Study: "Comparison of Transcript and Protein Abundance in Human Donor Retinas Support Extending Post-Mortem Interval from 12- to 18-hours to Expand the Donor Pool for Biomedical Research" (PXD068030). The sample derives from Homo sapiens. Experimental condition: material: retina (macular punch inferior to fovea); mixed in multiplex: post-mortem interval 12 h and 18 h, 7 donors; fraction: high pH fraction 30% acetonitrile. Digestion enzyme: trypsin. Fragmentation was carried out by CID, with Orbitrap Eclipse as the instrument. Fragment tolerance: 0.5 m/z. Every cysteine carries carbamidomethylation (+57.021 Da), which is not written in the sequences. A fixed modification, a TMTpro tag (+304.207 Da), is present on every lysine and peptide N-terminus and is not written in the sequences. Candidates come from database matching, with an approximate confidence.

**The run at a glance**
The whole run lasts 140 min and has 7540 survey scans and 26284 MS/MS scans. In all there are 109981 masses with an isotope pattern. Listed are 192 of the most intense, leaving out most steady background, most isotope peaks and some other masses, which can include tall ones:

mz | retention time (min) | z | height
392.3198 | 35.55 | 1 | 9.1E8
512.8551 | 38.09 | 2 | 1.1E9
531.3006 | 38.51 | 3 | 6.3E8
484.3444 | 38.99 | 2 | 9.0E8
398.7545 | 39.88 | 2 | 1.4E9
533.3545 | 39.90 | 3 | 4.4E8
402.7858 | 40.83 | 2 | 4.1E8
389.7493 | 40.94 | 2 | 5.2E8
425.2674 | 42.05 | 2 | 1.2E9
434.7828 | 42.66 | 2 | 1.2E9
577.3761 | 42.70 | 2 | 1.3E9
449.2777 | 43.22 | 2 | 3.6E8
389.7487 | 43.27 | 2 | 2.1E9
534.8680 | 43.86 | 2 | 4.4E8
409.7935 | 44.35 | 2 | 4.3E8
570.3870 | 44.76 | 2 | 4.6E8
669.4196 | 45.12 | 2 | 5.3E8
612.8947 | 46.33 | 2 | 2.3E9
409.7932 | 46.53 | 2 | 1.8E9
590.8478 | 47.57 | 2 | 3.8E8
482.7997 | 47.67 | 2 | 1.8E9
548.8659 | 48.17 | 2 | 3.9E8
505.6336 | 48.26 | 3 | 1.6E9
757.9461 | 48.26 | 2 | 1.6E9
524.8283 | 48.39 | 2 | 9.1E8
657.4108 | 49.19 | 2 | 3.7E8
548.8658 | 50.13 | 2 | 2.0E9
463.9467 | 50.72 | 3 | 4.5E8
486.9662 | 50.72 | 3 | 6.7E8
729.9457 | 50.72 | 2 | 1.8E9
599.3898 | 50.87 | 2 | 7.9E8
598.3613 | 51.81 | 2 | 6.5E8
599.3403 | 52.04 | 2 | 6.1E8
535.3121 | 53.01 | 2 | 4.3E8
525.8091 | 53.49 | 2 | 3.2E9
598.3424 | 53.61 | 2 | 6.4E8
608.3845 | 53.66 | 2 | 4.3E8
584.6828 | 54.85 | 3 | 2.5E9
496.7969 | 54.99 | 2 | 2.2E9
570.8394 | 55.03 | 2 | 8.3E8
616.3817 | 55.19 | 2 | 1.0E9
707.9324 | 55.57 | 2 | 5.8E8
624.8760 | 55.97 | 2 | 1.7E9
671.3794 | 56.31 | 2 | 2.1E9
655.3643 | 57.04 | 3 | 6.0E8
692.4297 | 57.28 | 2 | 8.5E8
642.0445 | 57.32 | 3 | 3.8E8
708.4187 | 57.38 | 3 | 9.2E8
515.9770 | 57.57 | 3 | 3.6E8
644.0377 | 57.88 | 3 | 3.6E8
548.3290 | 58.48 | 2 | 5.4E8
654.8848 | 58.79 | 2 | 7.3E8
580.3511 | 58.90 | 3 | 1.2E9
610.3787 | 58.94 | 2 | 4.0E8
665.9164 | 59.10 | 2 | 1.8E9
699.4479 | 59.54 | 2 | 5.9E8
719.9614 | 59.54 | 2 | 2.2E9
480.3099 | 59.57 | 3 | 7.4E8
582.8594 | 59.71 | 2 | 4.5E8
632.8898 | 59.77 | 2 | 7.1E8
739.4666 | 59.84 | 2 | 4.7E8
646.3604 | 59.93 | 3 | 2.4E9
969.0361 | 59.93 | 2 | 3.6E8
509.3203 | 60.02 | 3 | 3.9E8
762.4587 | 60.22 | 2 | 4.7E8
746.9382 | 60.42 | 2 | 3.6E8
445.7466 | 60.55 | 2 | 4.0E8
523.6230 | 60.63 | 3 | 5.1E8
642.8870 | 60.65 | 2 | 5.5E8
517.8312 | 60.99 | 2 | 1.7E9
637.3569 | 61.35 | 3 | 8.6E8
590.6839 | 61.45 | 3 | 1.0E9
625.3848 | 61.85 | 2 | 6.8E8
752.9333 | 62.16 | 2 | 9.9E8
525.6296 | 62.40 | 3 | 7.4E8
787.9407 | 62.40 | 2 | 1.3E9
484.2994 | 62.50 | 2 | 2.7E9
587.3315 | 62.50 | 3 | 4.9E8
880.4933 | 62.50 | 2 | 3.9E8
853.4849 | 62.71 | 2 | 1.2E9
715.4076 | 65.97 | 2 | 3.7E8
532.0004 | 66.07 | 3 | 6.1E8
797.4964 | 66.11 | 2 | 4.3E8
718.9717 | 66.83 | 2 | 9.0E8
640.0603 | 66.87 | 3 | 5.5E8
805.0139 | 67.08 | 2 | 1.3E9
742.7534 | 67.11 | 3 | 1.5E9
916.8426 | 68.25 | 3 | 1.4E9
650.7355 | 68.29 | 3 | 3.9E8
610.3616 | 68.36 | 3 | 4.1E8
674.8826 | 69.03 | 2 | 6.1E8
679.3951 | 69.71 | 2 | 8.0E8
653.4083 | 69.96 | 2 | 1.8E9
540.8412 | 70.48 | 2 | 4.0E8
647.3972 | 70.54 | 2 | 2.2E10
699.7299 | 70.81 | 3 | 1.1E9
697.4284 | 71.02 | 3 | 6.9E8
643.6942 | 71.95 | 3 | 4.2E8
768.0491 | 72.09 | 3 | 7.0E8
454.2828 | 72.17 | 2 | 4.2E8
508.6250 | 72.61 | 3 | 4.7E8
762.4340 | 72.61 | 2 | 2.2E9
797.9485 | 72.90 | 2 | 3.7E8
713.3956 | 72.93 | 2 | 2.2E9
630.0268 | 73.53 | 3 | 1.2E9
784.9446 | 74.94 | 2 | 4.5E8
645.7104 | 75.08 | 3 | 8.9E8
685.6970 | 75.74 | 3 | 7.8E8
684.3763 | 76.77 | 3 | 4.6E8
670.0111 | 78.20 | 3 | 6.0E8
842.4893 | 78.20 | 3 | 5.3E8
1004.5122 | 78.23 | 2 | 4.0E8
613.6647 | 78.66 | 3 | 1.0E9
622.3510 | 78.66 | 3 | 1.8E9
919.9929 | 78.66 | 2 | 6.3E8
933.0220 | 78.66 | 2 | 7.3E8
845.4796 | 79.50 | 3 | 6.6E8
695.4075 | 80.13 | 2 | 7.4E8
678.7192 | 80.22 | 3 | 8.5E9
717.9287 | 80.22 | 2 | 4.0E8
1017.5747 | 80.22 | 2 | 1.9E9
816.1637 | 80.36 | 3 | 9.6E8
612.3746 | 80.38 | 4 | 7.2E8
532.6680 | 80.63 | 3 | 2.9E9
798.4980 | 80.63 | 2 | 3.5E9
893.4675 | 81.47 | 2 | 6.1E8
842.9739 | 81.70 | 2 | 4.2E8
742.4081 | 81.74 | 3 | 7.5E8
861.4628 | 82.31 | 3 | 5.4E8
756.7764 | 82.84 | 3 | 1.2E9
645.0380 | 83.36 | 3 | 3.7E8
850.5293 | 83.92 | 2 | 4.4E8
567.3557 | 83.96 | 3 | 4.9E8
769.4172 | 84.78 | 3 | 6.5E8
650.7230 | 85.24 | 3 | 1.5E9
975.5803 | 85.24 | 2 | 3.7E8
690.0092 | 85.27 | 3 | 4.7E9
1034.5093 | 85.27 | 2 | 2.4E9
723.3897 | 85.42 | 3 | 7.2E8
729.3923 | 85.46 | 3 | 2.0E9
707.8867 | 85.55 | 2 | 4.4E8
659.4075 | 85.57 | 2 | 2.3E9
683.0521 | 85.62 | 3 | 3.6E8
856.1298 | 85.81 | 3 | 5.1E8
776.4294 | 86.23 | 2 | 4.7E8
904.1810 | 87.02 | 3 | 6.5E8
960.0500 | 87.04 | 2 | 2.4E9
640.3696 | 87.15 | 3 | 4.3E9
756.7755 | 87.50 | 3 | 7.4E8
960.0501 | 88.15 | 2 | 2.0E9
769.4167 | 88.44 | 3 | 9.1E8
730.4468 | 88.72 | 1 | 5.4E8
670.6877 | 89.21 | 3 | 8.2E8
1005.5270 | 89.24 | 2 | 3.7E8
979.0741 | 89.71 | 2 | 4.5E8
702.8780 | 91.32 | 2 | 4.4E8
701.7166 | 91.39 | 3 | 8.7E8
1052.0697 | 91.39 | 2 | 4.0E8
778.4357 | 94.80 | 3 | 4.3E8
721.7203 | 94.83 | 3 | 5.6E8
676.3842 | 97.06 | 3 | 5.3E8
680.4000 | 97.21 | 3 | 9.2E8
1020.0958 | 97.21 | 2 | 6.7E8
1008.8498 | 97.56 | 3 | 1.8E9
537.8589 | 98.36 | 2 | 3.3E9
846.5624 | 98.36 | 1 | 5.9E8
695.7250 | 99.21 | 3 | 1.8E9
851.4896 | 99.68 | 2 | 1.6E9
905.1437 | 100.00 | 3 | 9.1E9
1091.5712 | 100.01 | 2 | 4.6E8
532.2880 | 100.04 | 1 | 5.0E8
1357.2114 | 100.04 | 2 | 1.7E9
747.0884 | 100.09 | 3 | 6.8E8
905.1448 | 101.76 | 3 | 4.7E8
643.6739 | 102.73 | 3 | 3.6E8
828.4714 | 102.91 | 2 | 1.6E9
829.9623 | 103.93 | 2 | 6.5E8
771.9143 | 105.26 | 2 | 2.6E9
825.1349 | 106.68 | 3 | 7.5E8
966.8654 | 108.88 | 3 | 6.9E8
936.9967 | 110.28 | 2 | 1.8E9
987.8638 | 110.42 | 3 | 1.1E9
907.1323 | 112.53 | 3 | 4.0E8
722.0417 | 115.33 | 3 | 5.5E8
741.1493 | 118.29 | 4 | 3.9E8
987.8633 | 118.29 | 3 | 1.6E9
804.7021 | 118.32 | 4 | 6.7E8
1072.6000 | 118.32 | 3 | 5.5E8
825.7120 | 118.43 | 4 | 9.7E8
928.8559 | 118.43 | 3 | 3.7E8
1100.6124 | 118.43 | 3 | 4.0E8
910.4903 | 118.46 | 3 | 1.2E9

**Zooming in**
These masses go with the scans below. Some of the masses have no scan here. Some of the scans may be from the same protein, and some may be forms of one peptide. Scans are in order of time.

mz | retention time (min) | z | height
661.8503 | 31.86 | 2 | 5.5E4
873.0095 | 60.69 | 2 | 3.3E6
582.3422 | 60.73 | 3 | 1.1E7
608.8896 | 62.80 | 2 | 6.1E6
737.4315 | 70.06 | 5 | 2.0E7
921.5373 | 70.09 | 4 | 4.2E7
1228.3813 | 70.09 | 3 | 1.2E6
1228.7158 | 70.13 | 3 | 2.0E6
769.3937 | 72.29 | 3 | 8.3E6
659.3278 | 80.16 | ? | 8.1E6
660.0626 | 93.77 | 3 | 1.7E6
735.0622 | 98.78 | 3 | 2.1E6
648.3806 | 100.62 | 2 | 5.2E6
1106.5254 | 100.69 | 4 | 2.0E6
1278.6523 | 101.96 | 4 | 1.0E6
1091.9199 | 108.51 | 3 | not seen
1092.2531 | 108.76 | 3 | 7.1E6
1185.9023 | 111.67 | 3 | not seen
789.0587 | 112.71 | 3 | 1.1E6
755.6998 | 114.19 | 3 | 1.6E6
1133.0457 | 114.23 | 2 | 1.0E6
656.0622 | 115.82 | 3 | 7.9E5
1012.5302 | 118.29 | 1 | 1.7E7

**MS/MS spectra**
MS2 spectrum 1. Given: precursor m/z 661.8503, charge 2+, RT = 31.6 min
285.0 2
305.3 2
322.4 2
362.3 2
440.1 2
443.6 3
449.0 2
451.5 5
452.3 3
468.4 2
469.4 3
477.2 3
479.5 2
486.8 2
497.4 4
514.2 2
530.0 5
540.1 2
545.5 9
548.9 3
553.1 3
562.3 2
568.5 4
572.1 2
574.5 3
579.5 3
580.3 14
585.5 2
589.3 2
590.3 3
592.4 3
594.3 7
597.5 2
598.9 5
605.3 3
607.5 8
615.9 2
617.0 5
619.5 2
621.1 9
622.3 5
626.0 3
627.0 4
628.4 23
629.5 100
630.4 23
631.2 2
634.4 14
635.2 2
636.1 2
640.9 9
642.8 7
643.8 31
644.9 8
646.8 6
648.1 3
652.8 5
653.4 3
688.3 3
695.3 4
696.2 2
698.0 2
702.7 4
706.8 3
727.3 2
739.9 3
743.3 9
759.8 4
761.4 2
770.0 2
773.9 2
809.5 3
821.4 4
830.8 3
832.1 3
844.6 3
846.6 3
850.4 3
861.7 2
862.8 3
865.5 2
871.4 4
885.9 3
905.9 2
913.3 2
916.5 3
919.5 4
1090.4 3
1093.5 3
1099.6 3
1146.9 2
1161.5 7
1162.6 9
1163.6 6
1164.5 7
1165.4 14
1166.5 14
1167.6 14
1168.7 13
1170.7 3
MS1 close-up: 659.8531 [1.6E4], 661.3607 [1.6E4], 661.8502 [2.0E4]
Fragment assignments: none made
Best hit: no reliable match

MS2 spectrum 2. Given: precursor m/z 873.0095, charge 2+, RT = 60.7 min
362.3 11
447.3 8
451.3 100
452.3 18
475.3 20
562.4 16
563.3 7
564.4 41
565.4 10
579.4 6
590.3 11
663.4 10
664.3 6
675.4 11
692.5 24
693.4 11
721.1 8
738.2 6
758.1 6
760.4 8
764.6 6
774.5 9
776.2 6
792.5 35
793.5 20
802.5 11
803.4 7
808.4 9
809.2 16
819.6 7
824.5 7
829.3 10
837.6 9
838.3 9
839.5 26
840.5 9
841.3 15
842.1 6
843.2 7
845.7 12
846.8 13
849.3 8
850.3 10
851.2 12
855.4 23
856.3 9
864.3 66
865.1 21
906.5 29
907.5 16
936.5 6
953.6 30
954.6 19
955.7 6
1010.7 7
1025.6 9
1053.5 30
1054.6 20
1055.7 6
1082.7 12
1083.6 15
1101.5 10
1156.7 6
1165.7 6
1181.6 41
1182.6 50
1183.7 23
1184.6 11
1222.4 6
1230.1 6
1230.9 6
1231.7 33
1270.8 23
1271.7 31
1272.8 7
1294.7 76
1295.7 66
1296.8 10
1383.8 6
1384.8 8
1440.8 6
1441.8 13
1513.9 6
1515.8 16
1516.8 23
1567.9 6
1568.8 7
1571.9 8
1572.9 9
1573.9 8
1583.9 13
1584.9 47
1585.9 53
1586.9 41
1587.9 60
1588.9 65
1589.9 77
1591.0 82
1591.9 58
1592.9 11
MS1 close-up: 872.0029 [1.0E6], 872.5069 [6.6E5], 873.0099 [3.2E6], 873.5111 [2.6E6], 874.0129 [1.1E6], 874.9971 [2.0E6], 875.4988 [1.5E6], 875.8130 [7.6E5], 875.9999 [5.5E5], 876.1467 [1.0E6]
Fragment assignments: 362.3 = b1, 447.3 = a2, 451.3 = y1, 452.3 = y1 isotope, 475.3 = b2, 562.4 = b3, 563.3 = b3 isotope, 564.4 = y2, 565.4 = y2 isotope, 663.4 = b4, 675.4 = y3-NH3, 692.5 = y3, 693.4 = y3 isotope, 774.5 = b5-H2O, 792.5 = b5, 793.5 = b5 isotope, 839.5 = y4, 840.5 = y4 isotope, 864.3 = parent-H2O^2+, 906.5 = b6, 907.5 = b6 isotope, 936.5 = y5-NH3, 953.6 = y5, 954.6 = y5 isotope, 1025.6 = a7, 1053.5 = b7, 1054.6 = b7 isotope, 1082.7 = y6, 1165.7 = y7-H2O, 1181.6 = b8, 1183.7 = y7, 1184.6 = y7 isotope, 1270.8 = y8, 1294.7 = b9, 1295.7 = b9 isotope, 1383.8 = y9
Best hit: GLSTENFQIK
Assignment confidence: 0.99
Source protein: Tetratricopeptide repeat protein 1 (TTC1, Q99614)

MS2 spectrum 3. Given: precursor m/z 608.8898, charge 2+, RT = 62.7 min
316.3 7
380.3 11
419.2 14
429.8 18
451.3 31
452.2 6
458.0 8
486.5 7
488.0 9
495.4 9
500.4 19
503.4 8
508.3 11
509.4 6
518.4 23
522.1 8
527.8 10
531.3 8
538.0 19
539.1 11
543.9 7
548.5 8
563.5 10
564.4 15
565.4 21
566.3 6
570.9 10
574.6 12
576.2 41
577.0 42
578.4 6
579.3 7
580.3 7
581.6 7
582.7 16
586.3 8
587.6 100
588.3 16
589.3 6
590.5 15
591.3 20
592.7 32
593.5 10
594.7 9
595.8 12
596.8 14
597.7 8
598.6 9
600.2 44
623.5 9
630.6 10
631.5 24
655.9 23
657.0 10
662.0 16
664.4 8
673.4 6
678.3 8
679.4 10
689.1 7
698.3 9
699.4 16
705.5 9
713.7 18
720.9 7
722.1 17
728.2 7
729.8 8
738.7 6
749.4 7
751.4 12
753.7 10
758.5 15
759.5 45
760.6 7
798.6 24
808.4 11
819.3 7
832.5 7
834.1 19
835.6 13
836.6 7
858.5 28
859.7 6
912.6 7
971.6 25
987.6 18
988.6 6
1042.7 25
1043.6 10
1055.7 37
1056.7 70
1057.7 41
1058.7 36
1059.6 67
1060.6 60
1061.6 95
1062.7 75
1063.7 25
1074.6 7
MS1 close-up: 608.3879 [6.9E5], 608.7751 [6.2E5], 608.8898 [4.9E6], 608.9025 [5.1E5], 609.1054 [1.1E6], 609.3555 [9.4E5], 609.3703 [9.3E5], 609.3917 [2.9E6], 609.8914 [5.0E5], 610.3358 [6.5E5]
Fragment assignments: 419.2 = b1, 500.4 = b2-H2O, 518.4 = b2, 586.3 = y5, 600.2 = parent-H2O^2+, 631.5 = b3, 699.4 = y6, 759.5 = b4, 760.6 = b4 isotope, 798.6 = y7, 858.5 = b5, 859.7 = b5 isotope, 971.6 = b6, 1042.7 = b7, 1043.6 = b7 isotope
Best hit: NVLQVLAR
Assignment confidence: 0.90
Source protein: Receptor expression-enhancing protein 6 (REEP6, Q96HR9)

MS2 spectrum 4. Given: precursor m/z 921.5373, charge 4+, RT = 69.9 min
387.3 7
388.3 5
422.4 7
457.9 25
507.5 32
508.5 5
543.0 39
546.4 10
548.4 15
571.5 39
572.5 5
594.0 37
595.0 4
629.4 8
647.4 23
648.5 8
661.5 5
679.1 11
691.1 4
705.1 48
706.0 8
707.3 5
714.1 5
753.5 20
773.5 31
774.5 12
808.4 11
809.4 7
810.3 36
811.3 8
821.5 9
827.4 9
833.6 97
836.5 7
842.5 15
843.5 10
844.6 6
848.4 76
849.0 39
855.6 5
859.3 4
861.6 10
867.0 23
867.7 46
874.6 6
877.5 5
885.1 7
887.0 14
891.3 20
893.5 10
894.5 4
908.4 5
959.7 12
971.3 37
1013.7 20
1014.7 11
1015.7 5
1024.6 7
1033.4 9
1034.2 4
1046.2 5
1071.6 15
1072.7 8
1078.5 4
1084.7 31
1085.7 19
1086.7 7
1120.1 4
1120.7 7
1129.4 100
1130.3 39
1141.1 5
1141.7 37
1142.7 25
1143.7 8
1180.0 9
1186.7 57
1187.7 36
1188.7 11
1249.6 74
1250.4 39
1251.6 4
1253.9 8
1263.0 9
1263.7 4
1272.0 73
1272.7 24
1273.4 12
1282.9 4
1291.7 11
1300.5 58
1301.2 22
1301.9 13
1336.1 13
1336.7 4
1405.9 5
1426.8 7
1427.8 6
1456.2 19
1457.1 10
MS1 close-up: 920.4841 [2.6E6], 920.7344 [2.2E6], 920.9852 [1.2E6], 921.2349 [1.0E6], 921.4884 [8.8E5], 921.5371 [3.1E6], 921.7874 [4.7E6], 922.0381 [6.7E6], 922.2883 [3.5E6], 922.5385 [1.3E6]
Fragment assignments: 387.3 = y4^2+, 546.4 = b3, 548.4 = y2, 594.0 = y8^2+, 629.4 = b4-H2O, 647.4 = b4, 648.5 = b4 isotope, 753.5 = b14-H2O^2+ or y15^3+, 773.5 = y4, 774.5 = y4 isotope, 810.3 = b15-H2O^2+ or y9^2+, 848.4 = y18^3+, 874.6 = y5, 959.7 = y12^2+, 1013.7 = b8, 1014.7 = b8 isotope, 1033.4 = b19^2+, 1071.6 = y7-H2O or y14-H2O^2+, 1084.7 = b9, 1085.7 = b9 isotope, 1129.4 = y15^2+, 1141.7 = b10, 1142.7 = b10 isotope, 1180.0 = y16^2+, 1186.7 = y8, 1187.7 = y8 isotope, 1249.6 = b20^2+, 1272.0 = y18^2+, 1300.5 = y19^2+, 1336.1 = y20^2+, 1426.8 = b13, 1427.8 = b13 isotope, 1456.2 = b24^2+
Best hit: AGITPVAVAGPSTPLEADLKPSQTPQPK
Assignment confidence: 0.99
Source protein: Receptor expression-enhancing protein 6 (REEP6, Q96HR9)

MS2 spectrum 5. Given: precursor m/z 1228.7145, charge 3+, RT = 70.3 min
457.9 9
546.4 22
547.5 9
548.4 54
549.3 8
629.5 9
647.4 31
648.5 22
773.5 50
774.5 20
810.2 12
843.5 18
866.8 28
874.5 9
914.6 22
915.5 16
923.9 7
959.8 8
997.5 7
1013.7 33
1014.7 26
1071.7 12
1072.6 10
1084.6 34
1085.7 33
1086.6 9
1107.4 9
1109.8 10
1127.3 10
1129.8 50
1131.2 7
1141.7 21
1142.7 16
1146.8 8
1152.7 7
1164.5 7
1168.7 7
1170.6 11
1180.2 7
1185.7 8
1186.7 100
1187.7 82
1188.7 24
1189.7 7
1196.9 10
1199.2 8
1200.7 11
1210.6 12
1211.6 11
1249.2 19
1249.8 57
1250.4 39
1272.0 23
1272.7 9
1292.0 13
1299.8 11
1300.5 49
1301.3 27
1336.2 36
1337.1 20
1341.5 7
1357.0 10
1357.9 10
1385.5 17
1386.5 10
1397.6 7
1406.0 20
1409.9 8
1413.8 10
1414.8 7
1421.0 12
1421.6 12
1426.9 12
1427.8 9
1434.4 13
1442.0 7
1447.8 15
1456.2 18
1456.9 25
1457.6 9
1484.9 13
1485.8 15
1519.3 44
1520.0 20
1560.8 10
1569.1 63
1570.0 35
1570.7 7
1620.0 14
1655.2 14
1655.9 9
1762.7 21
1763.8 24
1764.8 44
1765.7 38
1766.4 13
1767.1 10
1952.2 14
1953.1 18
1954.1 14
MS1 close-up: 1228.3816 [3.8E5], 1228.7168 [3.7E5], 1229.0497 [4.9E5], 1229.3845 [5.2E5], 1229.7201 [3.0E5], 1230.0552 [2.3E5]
Compared with scan 4, this peptide measures about 1.00 Da heavier. Shared peaks include that scan's b24^2+, y2, y4, y5, y15^2+, y16^2+, y19^2+ and y20^2+.
Fragment assignments: 546.4 = b3, 547.5 = b3 isotope, 548.4 = y2, 549.3 = y2 isotope, 629.5 = b4-H2O, 647.4 = b4, 773.5 = y4, 774.5 = y4 isotope, 810.2 = b15-H2O^2+ or y17-H2O^3+, 843.5 = b6, 874.5 = y5, 914.6 = b7, 915.5 = b7 isotope, 1013.7 = b8, 1014.7 = b8 isotope, 1084.6 = b9, 1129.8 = y15^2+, 1141.7 = b10, 1142.7 = b10 isotope, 1170.6 = y8-NH3, 1180.2 = y16^2+, 1187.7 = y8, 1188.7 = y8 isotope, 1249.2 = b20^2+, 1272.7 = y18^2+, 1300.5 = y19^2+, 1336.2 = y20^2+, 1341.5 = b22^2+, 1406.0 = b23^2+, 1409.9 = b13-NH3, 1421.6 = y22^2+, 1426.9 = b13, 1427.8 = b13 isotope, 1456.2 = b24^2+, 1519.3 = y24^2+, 1569.1 = b26^2+, 1620.0 = y9, 1655.2 = y27^2+, 1952.2 = b18, 1953.1 = b18 isotope
Best hit: AGITPVAVAGPSTPLEADLKPSQ[Deamidated]TPQPK
Assignment confidence: 0.80
Not ruled out: AGITPVAVAGPSTPLEADLKPSQTPQPK isolated at M+1 (0.10)
A deamidated peptide is hard to tell from a heavier isotope of the unmodified one.
Source protein: Receptor expression-enhancing protein 6 (REEP6, Q96HR9)

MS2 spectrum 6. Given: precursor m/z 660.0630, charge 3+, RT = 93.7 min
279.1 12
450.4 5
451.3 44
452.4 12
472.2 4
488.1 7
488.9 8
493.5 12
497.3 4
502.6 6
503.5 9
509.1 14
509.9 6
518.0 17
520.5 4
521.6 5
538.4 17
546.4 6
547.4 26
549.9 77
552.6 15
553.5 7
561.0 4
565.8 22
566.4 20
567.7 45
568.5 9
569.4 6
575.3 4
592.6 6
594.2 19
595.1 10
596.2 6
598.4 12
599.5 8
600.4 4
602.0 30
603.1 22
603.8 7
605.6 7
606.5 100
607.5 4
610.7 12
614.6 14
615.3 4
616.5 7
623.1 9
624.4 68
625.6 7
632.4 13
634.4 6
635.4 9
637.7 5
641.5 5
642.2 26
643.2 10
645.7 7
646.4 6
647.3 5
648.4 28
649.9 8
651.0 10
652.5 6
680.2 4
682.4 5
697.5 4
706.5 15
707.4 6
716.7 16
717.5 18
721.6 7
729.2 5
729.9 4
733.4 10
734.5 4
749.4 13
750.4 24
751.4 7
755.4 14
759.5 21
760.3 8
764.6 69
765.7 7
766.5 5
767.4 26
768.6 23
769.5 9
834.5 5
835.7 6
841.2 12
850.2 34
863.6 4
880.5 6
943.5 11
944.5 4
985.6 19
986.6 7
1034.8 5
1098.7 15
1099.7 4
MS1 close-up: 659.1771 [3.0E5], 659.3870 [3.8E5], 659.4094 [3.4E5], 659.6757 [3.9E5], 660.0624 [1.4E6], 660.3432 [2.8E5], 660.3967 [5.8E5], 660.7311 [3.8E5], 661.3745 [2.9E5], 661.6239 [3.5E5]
Fragment assignments: 451.3 = y1, 452.4 = y1 isotope, 493.5 = b6^2+, 497.3 = y6^2+, 503.5 = a2, 538.4 = y2, 549.9 = b7^2+, 606.5 = b8^2+, 610.7 = y8^2+, 634.4 = y3-H2O, 635.4 = y3-NH3, 646.4 = b3, 652.5 = y3, 750.4 = y4-NH3, 751.4 = y4-NH3 isotope, 755.4 = b11-H2O^2+, 759.5 = b4, 760.3 = b4 isotope, 764.6 = b11^2+, 767.4 = y4, 880.5 = y5, 985.6 = b6, 986.6 = b6 isotope, 1098.7 = b7, 1099.7 = b7 isotope
Best hit: ILDLPELIDNSK
Assignment confidence: 0.99
Source protein: Succinyl-CoA:glutarate CoA-transferase (SUGCT, Q9HAC7)

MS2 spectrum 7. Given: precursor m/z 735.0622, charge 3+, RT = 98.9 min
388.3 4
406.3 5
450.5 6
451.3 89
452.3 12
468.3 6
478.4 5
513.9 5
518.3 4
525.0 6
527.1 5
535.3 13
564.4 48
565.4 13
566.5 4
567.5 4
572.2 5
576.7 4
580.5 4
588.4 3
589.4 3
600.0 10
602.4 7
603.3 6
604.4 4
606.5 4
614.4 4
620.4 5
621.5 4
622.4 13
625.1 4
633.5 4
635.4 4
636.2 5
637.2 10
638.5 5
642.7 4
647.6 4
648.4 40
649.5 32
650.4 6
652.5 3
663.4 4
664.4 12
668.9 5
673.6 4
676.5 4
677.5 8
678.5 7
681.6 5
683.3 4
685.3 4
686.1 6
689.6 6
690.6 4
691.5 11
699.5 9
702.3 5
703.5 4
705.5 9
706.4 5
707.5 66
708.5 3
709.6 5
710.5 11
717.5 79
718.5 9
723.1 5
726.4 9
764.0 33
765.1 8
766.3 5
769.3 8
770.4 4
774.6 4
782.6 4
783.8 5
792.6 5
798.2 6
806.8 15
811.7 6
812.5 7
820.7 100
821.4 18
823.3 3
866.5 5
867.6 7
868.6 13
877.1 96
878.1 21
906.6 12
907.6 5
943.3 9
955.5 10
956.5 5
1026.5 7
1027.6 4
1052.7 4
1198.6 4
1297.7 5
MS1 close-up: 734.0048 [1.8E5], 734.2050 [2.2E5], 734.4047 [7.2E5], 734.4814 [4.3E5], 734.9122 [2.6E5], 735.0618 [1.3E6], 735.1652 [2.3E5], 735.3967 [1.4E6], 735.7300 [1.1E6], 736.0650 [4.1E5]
Fragment assignments: 451.3 = y1, 452.3 = y1 isotope, 564.4 = y2, 565.4 = y2 isotope, 600.0 = b8^2+, 677.5 = y3, 764.0 = b11^2+, 769.3 = b4, 770.4 = b4 isotope, 792.6 = y4, 820.7 = b12^2+, 877.1 = b13^2+, 906.6 = y5, 907.6 = y5 isotope, 955.5 = b5, 956.5 = b5 isotope, 1026.5 = b6, 1027.6 = b6 isotope, 1198.6 = b8, 1297.7 = b9
Best hit: AFDMWAGDVNDLLK
Assignment confidence: 0.99
Source protein: Protein FAM3A (FAM3A, P98173)

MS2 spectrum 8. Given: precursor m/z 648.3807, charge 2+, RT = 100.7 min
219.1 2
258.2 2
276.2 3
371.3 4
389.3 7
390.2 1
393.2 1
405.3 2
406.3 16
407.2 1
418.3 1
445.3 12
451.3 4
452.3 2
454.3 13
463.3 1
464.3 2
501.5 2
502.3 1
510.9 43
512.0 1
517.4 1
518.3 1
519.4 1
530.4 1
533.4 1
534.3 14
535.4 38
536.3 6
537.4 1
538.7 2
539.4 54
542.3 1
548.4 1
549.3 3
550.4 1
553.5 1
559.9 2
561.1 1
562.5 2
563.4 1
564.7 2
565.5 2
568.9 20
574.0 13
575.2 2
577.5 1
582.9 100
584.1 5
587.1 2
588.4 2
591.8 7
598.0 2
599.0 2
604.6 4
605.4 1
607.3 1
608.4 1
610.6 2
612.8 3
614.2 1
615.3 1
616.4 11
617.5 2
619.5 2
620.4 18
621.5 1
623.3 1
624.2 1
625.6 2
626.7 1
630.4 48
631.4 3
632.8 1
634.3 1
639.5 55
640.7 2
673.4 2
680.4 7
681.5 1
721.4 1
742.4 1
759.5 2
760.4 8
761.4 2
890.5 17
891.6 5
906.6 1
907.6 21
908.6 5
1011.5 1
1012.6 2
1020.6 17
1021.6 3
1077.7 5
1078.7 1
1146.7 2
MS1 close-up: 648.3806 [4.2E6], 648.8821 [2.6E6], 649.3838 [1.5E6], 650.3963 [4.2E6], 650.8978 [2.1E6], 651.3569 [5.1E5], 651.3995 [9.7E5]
Fragment assignments: 258.2 = y3-H2O, 276.2 = y3, 371.3 = y4-H2O, 389.3 = y4, 390.2 = y4 isotope, 406.3 = b1, 407.2 = b1 isotope, 616.4 = b3, 617.5 = b3 isotope, 639.5 = parent-H2O^2+, 673.4 = b4, 680.4 = y7, 681.5 = y7 isotope, 760.4 = b5, 761.4 = b5 isotope, 890.5 = y9, 891.6 = y9 isotope, 907.6 = b6, 908.6 = b6 isotope, 1020.6 = b7, 1021.6 = b7 isotope, 1077.7 = b8, 1078.7 = b8 isotope
Best hit: TPIGSFLGSL
Assignment confidence: 0.99
Source protein: Acetyl-CoA acetyltransferase, mitochondrial (ACAT1, P24752)

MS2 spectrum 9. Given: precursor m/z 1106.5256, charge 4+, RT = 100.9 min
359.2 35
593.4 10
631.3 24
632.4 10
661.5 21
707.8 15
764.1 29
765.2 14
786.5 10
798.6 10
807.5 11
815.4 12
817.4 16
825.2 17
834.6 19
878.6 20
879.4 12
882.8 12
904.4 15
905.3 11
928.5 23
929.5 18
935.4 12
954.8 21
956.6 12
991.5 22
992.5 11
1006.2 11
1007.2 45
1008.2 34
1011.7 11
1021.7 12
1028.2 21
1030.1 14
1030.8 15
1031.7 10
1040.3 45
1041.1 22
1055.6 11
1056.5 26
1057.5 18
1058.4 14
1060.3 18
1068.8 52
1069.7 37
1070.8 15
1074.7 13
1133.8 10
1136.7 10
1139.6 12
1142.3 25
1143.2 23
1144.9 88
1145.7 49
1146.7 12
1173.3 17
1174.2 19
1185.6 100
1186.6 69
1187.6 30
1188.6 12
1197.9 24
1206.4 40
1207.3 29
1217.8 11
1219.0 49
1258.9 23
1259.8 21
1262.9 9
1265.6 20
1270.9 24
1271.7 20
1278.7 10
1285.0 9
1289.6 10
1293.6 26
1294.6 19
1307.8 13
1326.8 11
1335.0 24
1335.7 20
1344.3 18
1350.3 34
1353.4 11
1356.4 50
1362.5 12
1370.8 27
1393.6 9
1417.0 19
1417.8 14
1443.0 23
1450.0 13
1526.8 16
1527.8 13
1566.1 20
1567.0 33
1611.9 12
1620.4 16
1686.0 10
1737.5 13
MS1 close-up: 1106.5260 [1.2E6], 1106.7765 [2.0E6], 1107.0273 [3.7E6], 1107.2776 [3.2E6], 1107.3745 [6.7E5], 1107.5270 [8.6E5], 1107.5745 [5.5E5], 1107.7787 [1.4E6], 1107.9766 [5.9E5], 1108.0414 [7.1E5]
Fragment assignments: 359.2 = y3, 631.3 = y6, 632.4 = y6 isotope, 815.4 = b4, 817.4 = y8, 904.4 = y9, 928.5 = b5, 991.5 = y10, 992.5 = y10 isotope, 1007.2 = b15^2+, 1011.7 = y20^2+, 1040.3 = y21^2+, 1056.5 = b6, 1057.5 = b6 isotope, 1068.8 = y22^2+, 1142.3 = y23^2+, 1185.6 = b7, 1186.6 = b7 isotope, 1206.4 = y12 or y24^2+, 1258.9 = b20^2+, 1265.6 = b8-NH3, 1270.9 = y25^2+, 1293.6 = y13, 1294.6 = y13 isotope, 1526.8 = b10, 1527.8 = b10 isotope
Best hit: MYTDIQEPMLSAAQEQFGGNPFASLVSNTSSGEGSQPSR
Assignment confidence: 0.99
Source protein: Ubiquilin-1 (UBQLN1, Q9UMX0)

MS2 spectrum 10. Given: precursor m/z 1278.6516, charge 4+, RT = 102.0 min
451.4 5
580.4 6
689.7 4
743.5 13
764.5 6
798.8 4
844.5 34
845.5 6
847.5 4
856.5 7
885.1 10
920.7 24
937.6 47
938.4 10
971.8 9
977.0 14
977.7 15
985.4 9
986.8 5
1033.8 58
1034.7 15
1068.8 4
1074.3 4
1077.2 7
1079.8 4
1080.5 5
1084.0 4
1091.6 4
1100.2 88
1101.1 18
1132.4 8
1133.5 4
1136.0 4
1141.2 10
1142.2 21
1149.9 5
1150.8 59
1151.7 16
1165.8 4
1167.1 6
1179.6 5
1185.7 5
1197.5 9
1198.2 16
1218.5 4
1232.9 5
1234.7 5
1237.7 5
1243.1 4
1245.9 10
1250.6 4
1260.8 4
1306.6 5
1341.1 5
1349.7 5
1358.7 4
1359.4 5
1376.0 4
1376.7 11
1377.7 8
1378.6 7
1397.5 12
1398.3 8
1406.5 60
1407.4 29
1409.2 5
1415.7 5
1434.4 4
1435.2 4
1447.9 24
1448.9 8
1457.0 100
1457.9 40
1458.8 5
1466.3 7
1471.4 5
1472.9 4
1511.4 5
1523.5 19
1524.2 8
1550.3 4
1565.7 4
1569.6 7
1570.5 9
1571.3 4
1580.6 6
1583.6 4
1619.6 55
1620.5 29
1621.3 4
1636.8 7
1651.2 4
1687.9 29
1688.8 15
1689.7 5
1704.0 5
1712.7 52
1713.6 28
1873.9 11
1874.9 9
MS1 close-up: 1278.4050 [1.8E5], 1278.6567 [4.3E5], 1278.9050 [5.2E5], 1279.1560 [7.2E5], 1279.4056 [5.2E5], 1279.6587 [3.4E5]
Fragment assignments: 451.4 = y1, 580.4 = y2, 743.5 = y3, 764.5 = b11^2+, 844.5 = y11^2+ or b5-NH3, 856.5 = y4, 885.1 = b13^2+, 920.7 = b14^2+, 937.6 = y12^2+, 977.0 = b15^2+, 985.4 = y5, 1033.8 = b16^2+, 1077.2 = b17^2+, 1100.2 = y15^2+, 1141.2 = b18^2+, 1150.8 = y16^2+, 1197.5 = b19^2+, 1349.7 = b22^2+, 1406.5 = b23^2+, 1415.7 = y21^2+, 1447.9 = b24-H2O^2+, 1457.0 = b24^2+, 1523.5 = y23^2+, 1619.6 = b27^2+, 1687.9 = y11, 1688.8 = y11 isotope, 1712.7 = b28^2+, 1873.9 = y12, 1874.9 = y12 isotope
Best hit: SPIMQGNTEQHQLALISQLCGSITPEVWPNVDNYELYEK isolated at M+1
Assignment confidence: 0.85
Not ruled out: another sequence or form (0.15)
Source protein: Cyclin-dependent kinase 9 (CDK9, P50750)

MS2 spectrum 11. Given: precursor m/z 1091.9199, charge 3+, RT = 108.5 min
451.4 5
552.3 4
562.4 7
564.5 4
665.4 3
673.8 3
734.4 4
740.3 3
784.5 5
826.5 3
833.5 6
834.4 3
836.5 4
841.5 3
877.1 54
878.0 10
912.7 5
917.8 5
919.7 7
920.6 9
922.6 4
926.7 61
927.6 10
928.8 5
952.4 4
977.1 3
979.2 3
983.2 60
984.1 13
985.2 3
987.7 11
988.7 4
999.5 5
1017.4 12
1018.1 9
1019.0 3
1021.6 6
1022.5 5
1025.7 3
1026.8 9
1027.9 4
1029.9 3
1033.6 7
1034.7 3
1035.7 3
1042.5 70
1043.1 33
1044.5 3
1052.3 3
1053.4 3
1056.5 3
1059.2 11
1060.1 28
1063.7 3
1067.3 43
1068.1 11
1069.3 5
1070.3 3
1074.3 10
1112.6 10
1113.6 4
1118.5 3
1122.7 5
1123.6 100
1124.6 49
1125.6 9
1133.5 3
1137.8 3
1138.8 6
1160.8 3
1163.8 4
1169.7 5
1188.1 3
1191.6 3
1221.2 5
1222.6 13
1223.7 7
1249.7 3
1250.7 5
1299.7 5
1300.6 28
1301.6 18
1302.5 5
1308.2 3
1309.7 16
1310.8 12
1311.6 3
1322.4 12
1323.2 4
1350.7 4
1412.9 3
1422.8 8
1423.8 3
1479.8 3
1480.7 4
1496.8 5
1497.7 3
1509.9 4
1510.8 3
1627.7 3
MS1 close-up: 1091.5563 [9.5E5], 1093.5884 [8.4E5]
Fragment assignments: 451.4 = y1, 826.5 = y4, 836.5 = b5, 877.1 = b14^2+, 926.7 = b15^2+, 983.2 = b16^2+, 987.7 = y16^2+, 999.5 = b6, 1017.4 = b17-H2O^2+, 1026.8 = b17^2+, 1067.3 = b18-H2O^2+, 1112.6 = b7, 1113.6 = b7 isotope, 1123.6 = y7, 1169.7 = b8, 1222.6 = y8, 1223.7 = y8 isotope, 1300.6 = b9, 1301.6 = b9 isotope, 1309.7 = y9, 1310.8 = y9 isotope, 1422.8 = y10, 1423.8 = y10 isotope, 1496.8 = b11, 1497.7 = b11 isotope
Best hit: EMAEAYLGMPVANAVISVPAEFDLK
Assignment confidence: 0.99
Source protein: Heat shock 70 kDa protein 13 (HSPA13, P48723)

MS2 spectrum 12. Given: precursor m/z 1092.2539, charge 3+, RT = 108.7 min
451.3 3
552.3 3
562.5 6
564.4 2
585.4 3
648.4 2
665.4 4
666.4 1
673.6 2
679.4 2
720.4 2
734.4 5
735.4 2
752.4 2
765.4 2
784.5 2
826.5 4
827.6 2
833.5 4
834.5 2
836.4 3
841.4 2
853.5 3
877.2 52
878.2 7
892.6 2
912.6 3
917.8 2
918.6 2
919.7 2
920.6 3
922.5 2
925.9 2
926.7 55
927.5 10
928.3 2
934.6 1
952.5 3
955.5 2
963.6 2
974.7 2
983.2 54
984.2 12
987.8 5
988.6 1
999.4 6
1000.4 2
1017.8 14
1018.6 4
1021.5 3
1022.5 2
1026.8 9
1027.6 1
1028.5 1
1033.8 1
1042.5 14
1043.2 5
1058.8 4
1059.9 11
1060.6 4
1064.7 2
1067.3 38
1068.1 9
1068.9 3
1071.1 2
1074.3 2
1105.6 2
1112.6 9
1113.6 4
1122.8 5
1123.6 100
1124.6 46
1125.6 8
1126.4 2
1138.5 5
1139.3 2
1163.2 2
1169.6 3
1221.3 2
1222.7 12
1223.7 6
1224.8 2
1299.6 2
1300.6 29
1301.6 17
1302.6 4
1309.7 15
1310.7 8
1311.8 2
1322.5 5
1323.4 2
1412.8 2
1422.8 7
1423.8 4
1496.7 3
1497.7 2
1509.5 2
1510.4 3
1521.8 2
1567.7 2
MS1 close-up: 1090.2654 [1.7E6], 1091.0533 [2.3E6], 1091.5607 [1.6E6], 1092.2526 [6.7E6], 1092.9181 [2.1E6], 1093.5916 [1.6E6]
Fragment assignments: 451.3 = y1, 564.4 = y2, 826.5 = y4, 827.6 = y4 isotope, 836.4 = b5, 877.2 = b14^2+, 926.7 = b15^2+, 983.2 = b16^2+, 987.8 = y16^2+, 999.4 = b6, 1000.4 = b6 isotope, 1017.8 = b17-H2O^2+, 1026.8 = b17^2+, 1067.3 = b18-H2O^2+, 1112.6 = b7, 1113.6 = b7 isotope, 1123.6 = y7, 1169.6 = b8, 1222.7 = y8, 1223.7 = y8 isotope, 1300.6 = b9, 1301.6 = b9 isotope, 1309.7 = y9, 1422.8 = y10, 1423.8 = y10 isotope, 1496.7 = b11, 1497.7 = b11 isotope, 1521.8 = y11, 1567.7 = b12
Best hit: EMAEAYLGMPVANAVISVPAEFDLK isolated at M+1
Assignment confidence: 0.99
Source protein: Heat shock 70 kDa protein 13 (HSPA13, P48723)

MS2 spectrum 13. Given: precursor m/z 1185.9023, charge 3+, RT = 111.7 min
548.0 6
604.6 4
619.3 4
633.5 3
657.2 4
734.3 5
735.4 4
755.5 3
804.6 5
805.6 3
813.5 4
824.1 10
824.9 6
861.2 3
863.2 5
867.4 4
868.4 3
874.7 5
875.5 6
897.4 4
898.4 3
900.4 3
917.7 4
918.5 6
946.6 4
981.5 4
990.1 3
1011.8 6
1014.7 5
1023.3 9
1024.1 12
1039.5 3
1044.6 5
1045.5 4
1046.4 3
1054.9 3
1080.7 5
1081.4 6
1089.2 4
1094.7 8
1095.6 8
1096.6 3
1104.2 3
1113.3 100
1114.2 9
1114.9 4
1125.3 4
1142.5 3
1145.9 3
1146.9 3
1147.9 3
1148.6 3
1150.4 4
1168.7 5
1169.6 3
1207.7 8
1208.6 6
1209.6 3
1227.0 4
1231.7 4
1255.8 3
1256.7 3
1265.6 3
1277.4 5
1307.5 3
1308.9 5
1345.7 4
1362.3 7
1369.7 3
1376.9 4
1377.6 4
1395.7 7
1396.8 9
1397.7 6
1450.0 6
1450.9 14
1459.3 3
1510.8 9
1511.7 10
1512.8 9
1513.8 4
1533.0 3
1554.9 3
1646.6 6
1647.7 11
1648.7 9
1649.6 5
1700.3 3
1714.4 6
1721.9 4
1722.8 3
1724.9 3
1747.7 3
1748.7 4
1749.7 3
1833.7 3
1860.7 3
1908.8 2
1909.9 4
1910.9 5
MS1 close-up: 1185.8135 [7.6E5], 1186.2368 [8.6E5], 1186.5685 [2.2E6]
Fragment assignments: 619.3 = y5, 734.3 = y6, 824.1 = y13^2+, 867.4 = b6, 897.4 = y7, 898.4 = y7 isotope, 981.5 = b7, 1023.3 = y17^2+, 1044.6 = y8, 1045.5 = y8 isotope, 1094.7 = b8, 1207.7 = b9, 1208.6 = b9 isotope, 1395.7 = b11, 1510.8 = b12, 1646.6 = y13, 1747.7 = y14
Best hit: TAGYGINILGMDPLSTPFDNEFYN[Deamidated]GLCNR isolated at M+1
Assignment confidence: 0.60
Not ruled out: another sequence or form (0.40)
Source protein: Complement component C9 (C9, P02748), if the peptide is right

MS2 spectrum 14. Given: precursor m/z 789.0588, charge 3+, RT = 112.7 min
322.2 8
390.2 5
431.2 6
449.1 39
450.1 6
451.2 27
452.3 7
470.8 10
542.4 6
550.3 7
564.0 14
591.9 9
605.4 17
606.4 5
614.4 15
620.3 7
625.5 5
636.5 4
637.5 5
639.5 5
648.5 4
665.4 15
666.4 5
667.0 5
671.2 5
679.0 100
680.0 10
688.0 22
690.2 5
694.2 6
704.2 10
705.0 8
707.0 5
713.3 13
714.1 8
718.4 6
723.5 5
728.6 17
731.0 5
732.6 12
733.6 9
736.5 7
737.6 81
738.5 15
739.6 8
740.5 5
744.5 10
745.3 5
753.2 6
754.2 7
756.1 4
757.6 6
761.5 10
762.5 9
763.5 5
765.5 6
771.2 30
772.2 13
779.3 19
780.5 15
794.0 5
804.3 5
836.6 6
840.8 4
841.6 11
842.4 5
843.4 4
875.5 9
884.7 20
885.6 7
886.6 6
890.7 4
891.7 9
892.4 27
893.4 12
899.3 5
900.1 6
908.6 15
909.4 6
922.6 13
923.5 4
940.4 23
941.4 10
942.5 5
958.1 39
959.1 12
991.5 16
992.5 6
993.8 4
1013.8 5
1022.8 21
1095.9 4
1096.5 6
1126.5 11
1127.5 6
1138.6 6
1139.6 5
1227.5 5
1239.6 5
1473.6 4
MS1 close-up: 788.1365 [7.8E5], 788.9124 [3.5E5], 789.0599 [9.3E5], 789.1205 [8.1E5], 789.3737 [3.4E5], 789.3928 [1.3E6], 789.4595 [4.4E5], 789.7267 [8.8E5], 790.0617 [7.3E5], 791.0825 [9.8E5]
Fragment assignments: 322.2 = y2, 451.2 = y3, 470.8 = b5^2+, 550.3 = y4, 564.0 = b6^2+, 614.4 = b7^2+, 620.3 = y10^2+, 665.4 = y5, 666.4 = y5 isotope, 679.0 = b8-H2O^2+, 688.0 = b8^2+, 713.3 = y11^2+, 728.6 = b9-H2O^2+, 737.6 = b9^2+, 779.3 = y6, 794.0 = b10^2+, 875.5 = y7-NH3, 892.4 = y7, 893.4 = y7 isotope, 908.6 = b12^2+, 940.4 = b5, 941.4 = b5 isotope, 958.1 = b13^2+, 991.5 = y8, 992.5 = y8 isotope, 1022.8 = b14^2+, 1126.5 = b6, 1127.5 = b6 isotope, 1138.6 = y9, 1139.6 = y9 isotope, 1227.5 = b7, 1239.6 = y10, 1473.6 = b9
Best hit: FCDNVWTFVLNDVEFR
Assignment confidence: 0.99
Source protein: Transcription initiation factor IIA subunit 2 (GTF2A2, P52657)

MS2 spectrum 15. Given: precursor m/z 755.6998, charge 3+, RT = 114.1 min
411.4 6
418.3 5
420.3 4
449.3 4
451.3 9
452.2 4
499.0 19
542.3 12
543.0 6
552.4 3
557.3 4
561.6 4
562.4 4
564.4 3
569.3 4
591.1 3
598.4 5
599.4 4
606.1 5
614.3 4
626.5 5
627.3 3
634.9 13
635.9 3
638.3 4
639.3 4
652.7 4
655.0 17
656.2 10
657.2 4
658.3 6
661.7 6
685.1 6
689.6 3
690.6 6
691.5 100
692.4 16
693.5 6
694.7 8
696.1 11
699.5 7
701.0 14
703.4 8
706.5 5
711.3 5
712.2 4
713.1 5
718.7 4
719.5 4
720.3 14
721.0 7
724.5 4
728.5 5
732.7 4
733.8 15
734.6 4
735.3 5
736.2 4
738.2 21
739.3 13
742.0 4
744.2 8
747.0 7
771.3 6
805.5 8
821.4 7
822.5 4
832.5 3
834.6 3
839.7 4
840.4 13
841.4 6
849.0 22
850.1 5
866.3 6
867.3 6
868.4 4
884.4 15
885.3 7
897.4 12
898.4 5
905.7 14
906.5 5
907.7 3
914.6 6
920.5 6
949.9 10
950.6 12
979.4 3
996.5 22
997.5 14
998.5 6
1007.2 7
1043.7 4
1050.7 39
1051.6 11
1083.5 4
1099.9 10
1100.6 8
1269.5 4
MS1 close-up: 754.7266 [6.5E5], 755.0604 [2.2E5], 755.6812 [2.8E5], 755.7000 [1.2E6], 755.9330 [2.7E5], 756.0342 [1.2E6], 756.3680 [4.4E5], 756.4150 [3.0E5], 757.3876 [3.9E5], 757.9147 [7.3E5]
Fragment assignments: 418.3 = b1, 542.3 = b7^2+, 569.3 = y5, 634.9 = b9^2+, 656.2 = y6, 657.2 = y6 isotope, 691.5 = b10^2+, 771.3 = y7, 840.4 = b4, 841.4 = b4 isotope, 849.0 = b13^2+, 884.4 = y8, 885.3 = y8 isotope, 897.4 = b5, 898.4 = b5 isotope, 905.7 = b14-H2O^2+, 949.9 = b15^2+, 996.5 = b6, 1050.7 = b17^2+, 1083.5 = b7, 1269.5 = y12
Best hit: LCDFGVSGQLIDSMANSF
Assignment confidence: 0.90
Source protein: Dual specificity mitogen-activated protein kinase kinase 1 (MAP2K1, Q02750) (or a close relative)

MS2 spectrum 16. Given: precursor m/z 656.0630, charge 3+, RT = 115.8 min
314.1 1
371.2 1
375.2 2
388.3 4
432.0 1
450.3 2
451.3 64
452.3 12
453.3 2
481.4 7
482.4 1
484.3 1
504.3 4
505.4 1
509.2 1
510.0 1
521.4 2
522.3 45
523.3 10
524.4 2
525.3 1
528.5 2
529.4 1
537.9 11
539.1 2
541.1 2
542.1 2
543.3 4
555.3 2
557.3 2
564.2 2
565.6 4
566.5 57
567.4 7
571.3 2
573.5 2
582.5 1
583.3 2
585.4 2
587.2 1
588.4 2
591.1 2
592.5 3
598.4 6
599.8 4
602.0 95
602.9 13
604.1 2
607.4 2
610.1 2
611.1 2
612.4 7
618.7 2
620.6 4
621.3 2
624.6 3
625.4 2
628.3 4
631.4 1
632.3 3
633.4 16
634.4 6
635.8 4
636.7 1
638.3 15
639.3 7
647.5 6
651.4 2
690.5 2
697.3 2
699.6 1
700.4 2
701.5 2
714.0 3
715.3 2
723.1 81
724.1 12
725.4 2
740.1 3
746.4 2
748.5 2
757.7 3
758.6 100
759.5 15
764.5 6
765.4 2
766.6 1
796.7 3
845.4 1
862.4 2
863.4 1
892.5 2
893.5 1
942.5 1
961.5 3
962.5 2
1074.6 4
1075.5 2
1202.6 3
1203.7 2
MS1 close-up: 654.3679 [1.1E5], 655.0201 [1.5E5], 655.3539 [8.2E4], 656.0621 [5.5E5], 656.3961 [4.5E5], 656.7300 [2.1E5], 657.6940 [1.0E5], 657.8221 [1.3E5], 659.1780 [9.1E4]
Fragment assignments: 451.3 = y1, 452.3 = y1 isotope, 481.4 = b6^2+, 504.3 = y2-H2O, 505.4 = y2-H2O isotope, 522.3 = y2, 523.3 = y2 isotope, 537.9 = b7^2+, 566.5 = b8^2+, 602.0 = b9^2+, 632.3 = b3, 633.4 = y3-H2O, 723.1 = b11^2+, 758.6 = b12^2+, 764.5 = y4, 765.4 = y4 isotope, 862.4 = b5, 863.4 = b5 isotope, 892.5 = y6, 893.5 = y6 isotope, 961.5 = b6, 962.5 = b6 isotope, 1074.6 = b7, 1075.5 = b7 isotope, 1202.6 = b9, 1203.7 = b9 isotope
Best hit: N[Deamidated]LVTEVLGALEAK
Assignment confidence: 0.95
Source protein: Receptor expression-enhancing protein 6 (REEP6, Q96HR9)

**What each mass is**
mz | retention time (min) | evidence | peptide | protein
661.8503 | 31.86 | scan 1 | no label | -
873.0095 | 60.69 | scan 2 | GLSTENFQIK | TTC1
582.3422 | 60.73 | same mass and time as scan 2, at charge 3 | GLSTENFQIK | TTC1
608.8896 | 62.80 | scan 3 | NVLQVLAR | REEP6
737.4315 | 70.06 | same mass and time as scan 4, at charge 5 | AGITPVAVAGPSTPLEADLKPSQTPQPK | REEP6
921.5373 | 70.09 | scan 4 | AGITPVAVAGPSTPLEADLKPSQTPQPK | REEP6
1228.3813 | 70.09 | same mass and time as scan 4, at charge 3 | AGITPVAVAGPSTPLEADLKPSQTPQPK | REEP6
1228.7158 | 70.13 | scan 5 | AGITPVAVAGPSTPLEADLKPSQ[Deamidated]TPQPK (uncertain) | REEP6
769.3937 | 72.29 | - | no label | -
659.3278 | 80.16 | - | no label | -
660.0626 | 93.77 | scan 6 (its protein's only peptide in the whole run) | ILDLPELIDNSK | SUGCT (rests on one peptide)
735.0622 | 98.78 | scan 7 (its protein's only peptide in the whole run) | AFDMWAGDVNDLLK | FAM3A (rests on one peptide)
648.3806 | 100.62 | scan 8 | TPIGSFLGSL | ACAT1
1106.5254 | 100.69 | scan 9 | MYTDIQEPMLSAAQEQFGGNPFASLVSNTSSGEGSQPSR | UBQLN1
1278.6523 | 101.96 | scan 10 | SPIMQGNTEQHQLALISQLCGSITPEVWPNVDNYELYEK isolated at M+1 | CDK9
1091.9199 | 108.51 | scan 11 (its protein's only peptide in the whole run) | EMAEAYLGMPVANAVISVPAEFDLK | HSPA13 (rests on one peptide)
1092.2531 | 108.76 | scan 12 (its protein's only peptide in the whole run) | EMAEAYLGMPVANAVISVPAEFDLK isolated at M+1 | HSPA13 (rests on one peptide)
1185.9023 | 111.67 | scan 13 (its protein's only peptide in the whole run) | TAGYGINILGMDPLSTPFDNEFYN[Deamidated]GLCNR isolated at M+1 (uncertain) | C9, if the peptide is right (rests on one peptide)
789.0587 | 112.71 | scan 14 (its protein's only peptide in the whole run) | FCDNVWTFVLNDVEFR | GTF2A2 (rests on one peptide)
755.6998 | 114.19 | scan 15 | LCDFGVSGQLIDSMANSF | MAP2K1 (or a close relative)
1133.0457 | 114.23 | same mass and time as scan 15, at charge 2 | LCDFGVSGQLIDSMANSF | MAP2K1 (or a close relative)
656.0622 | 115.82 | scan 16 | N[Deamidated]LVTEVLGALEAK | REEP6
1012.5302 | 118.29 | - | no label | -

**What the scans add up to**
- Scans 3, 4, 5 and 16: 3 peptides of Receptor expression-enhancing protein 6 (REEP6, Q96HR9). These scans cover residues 16-28, 172-179 and 182-209 of its 211 residues.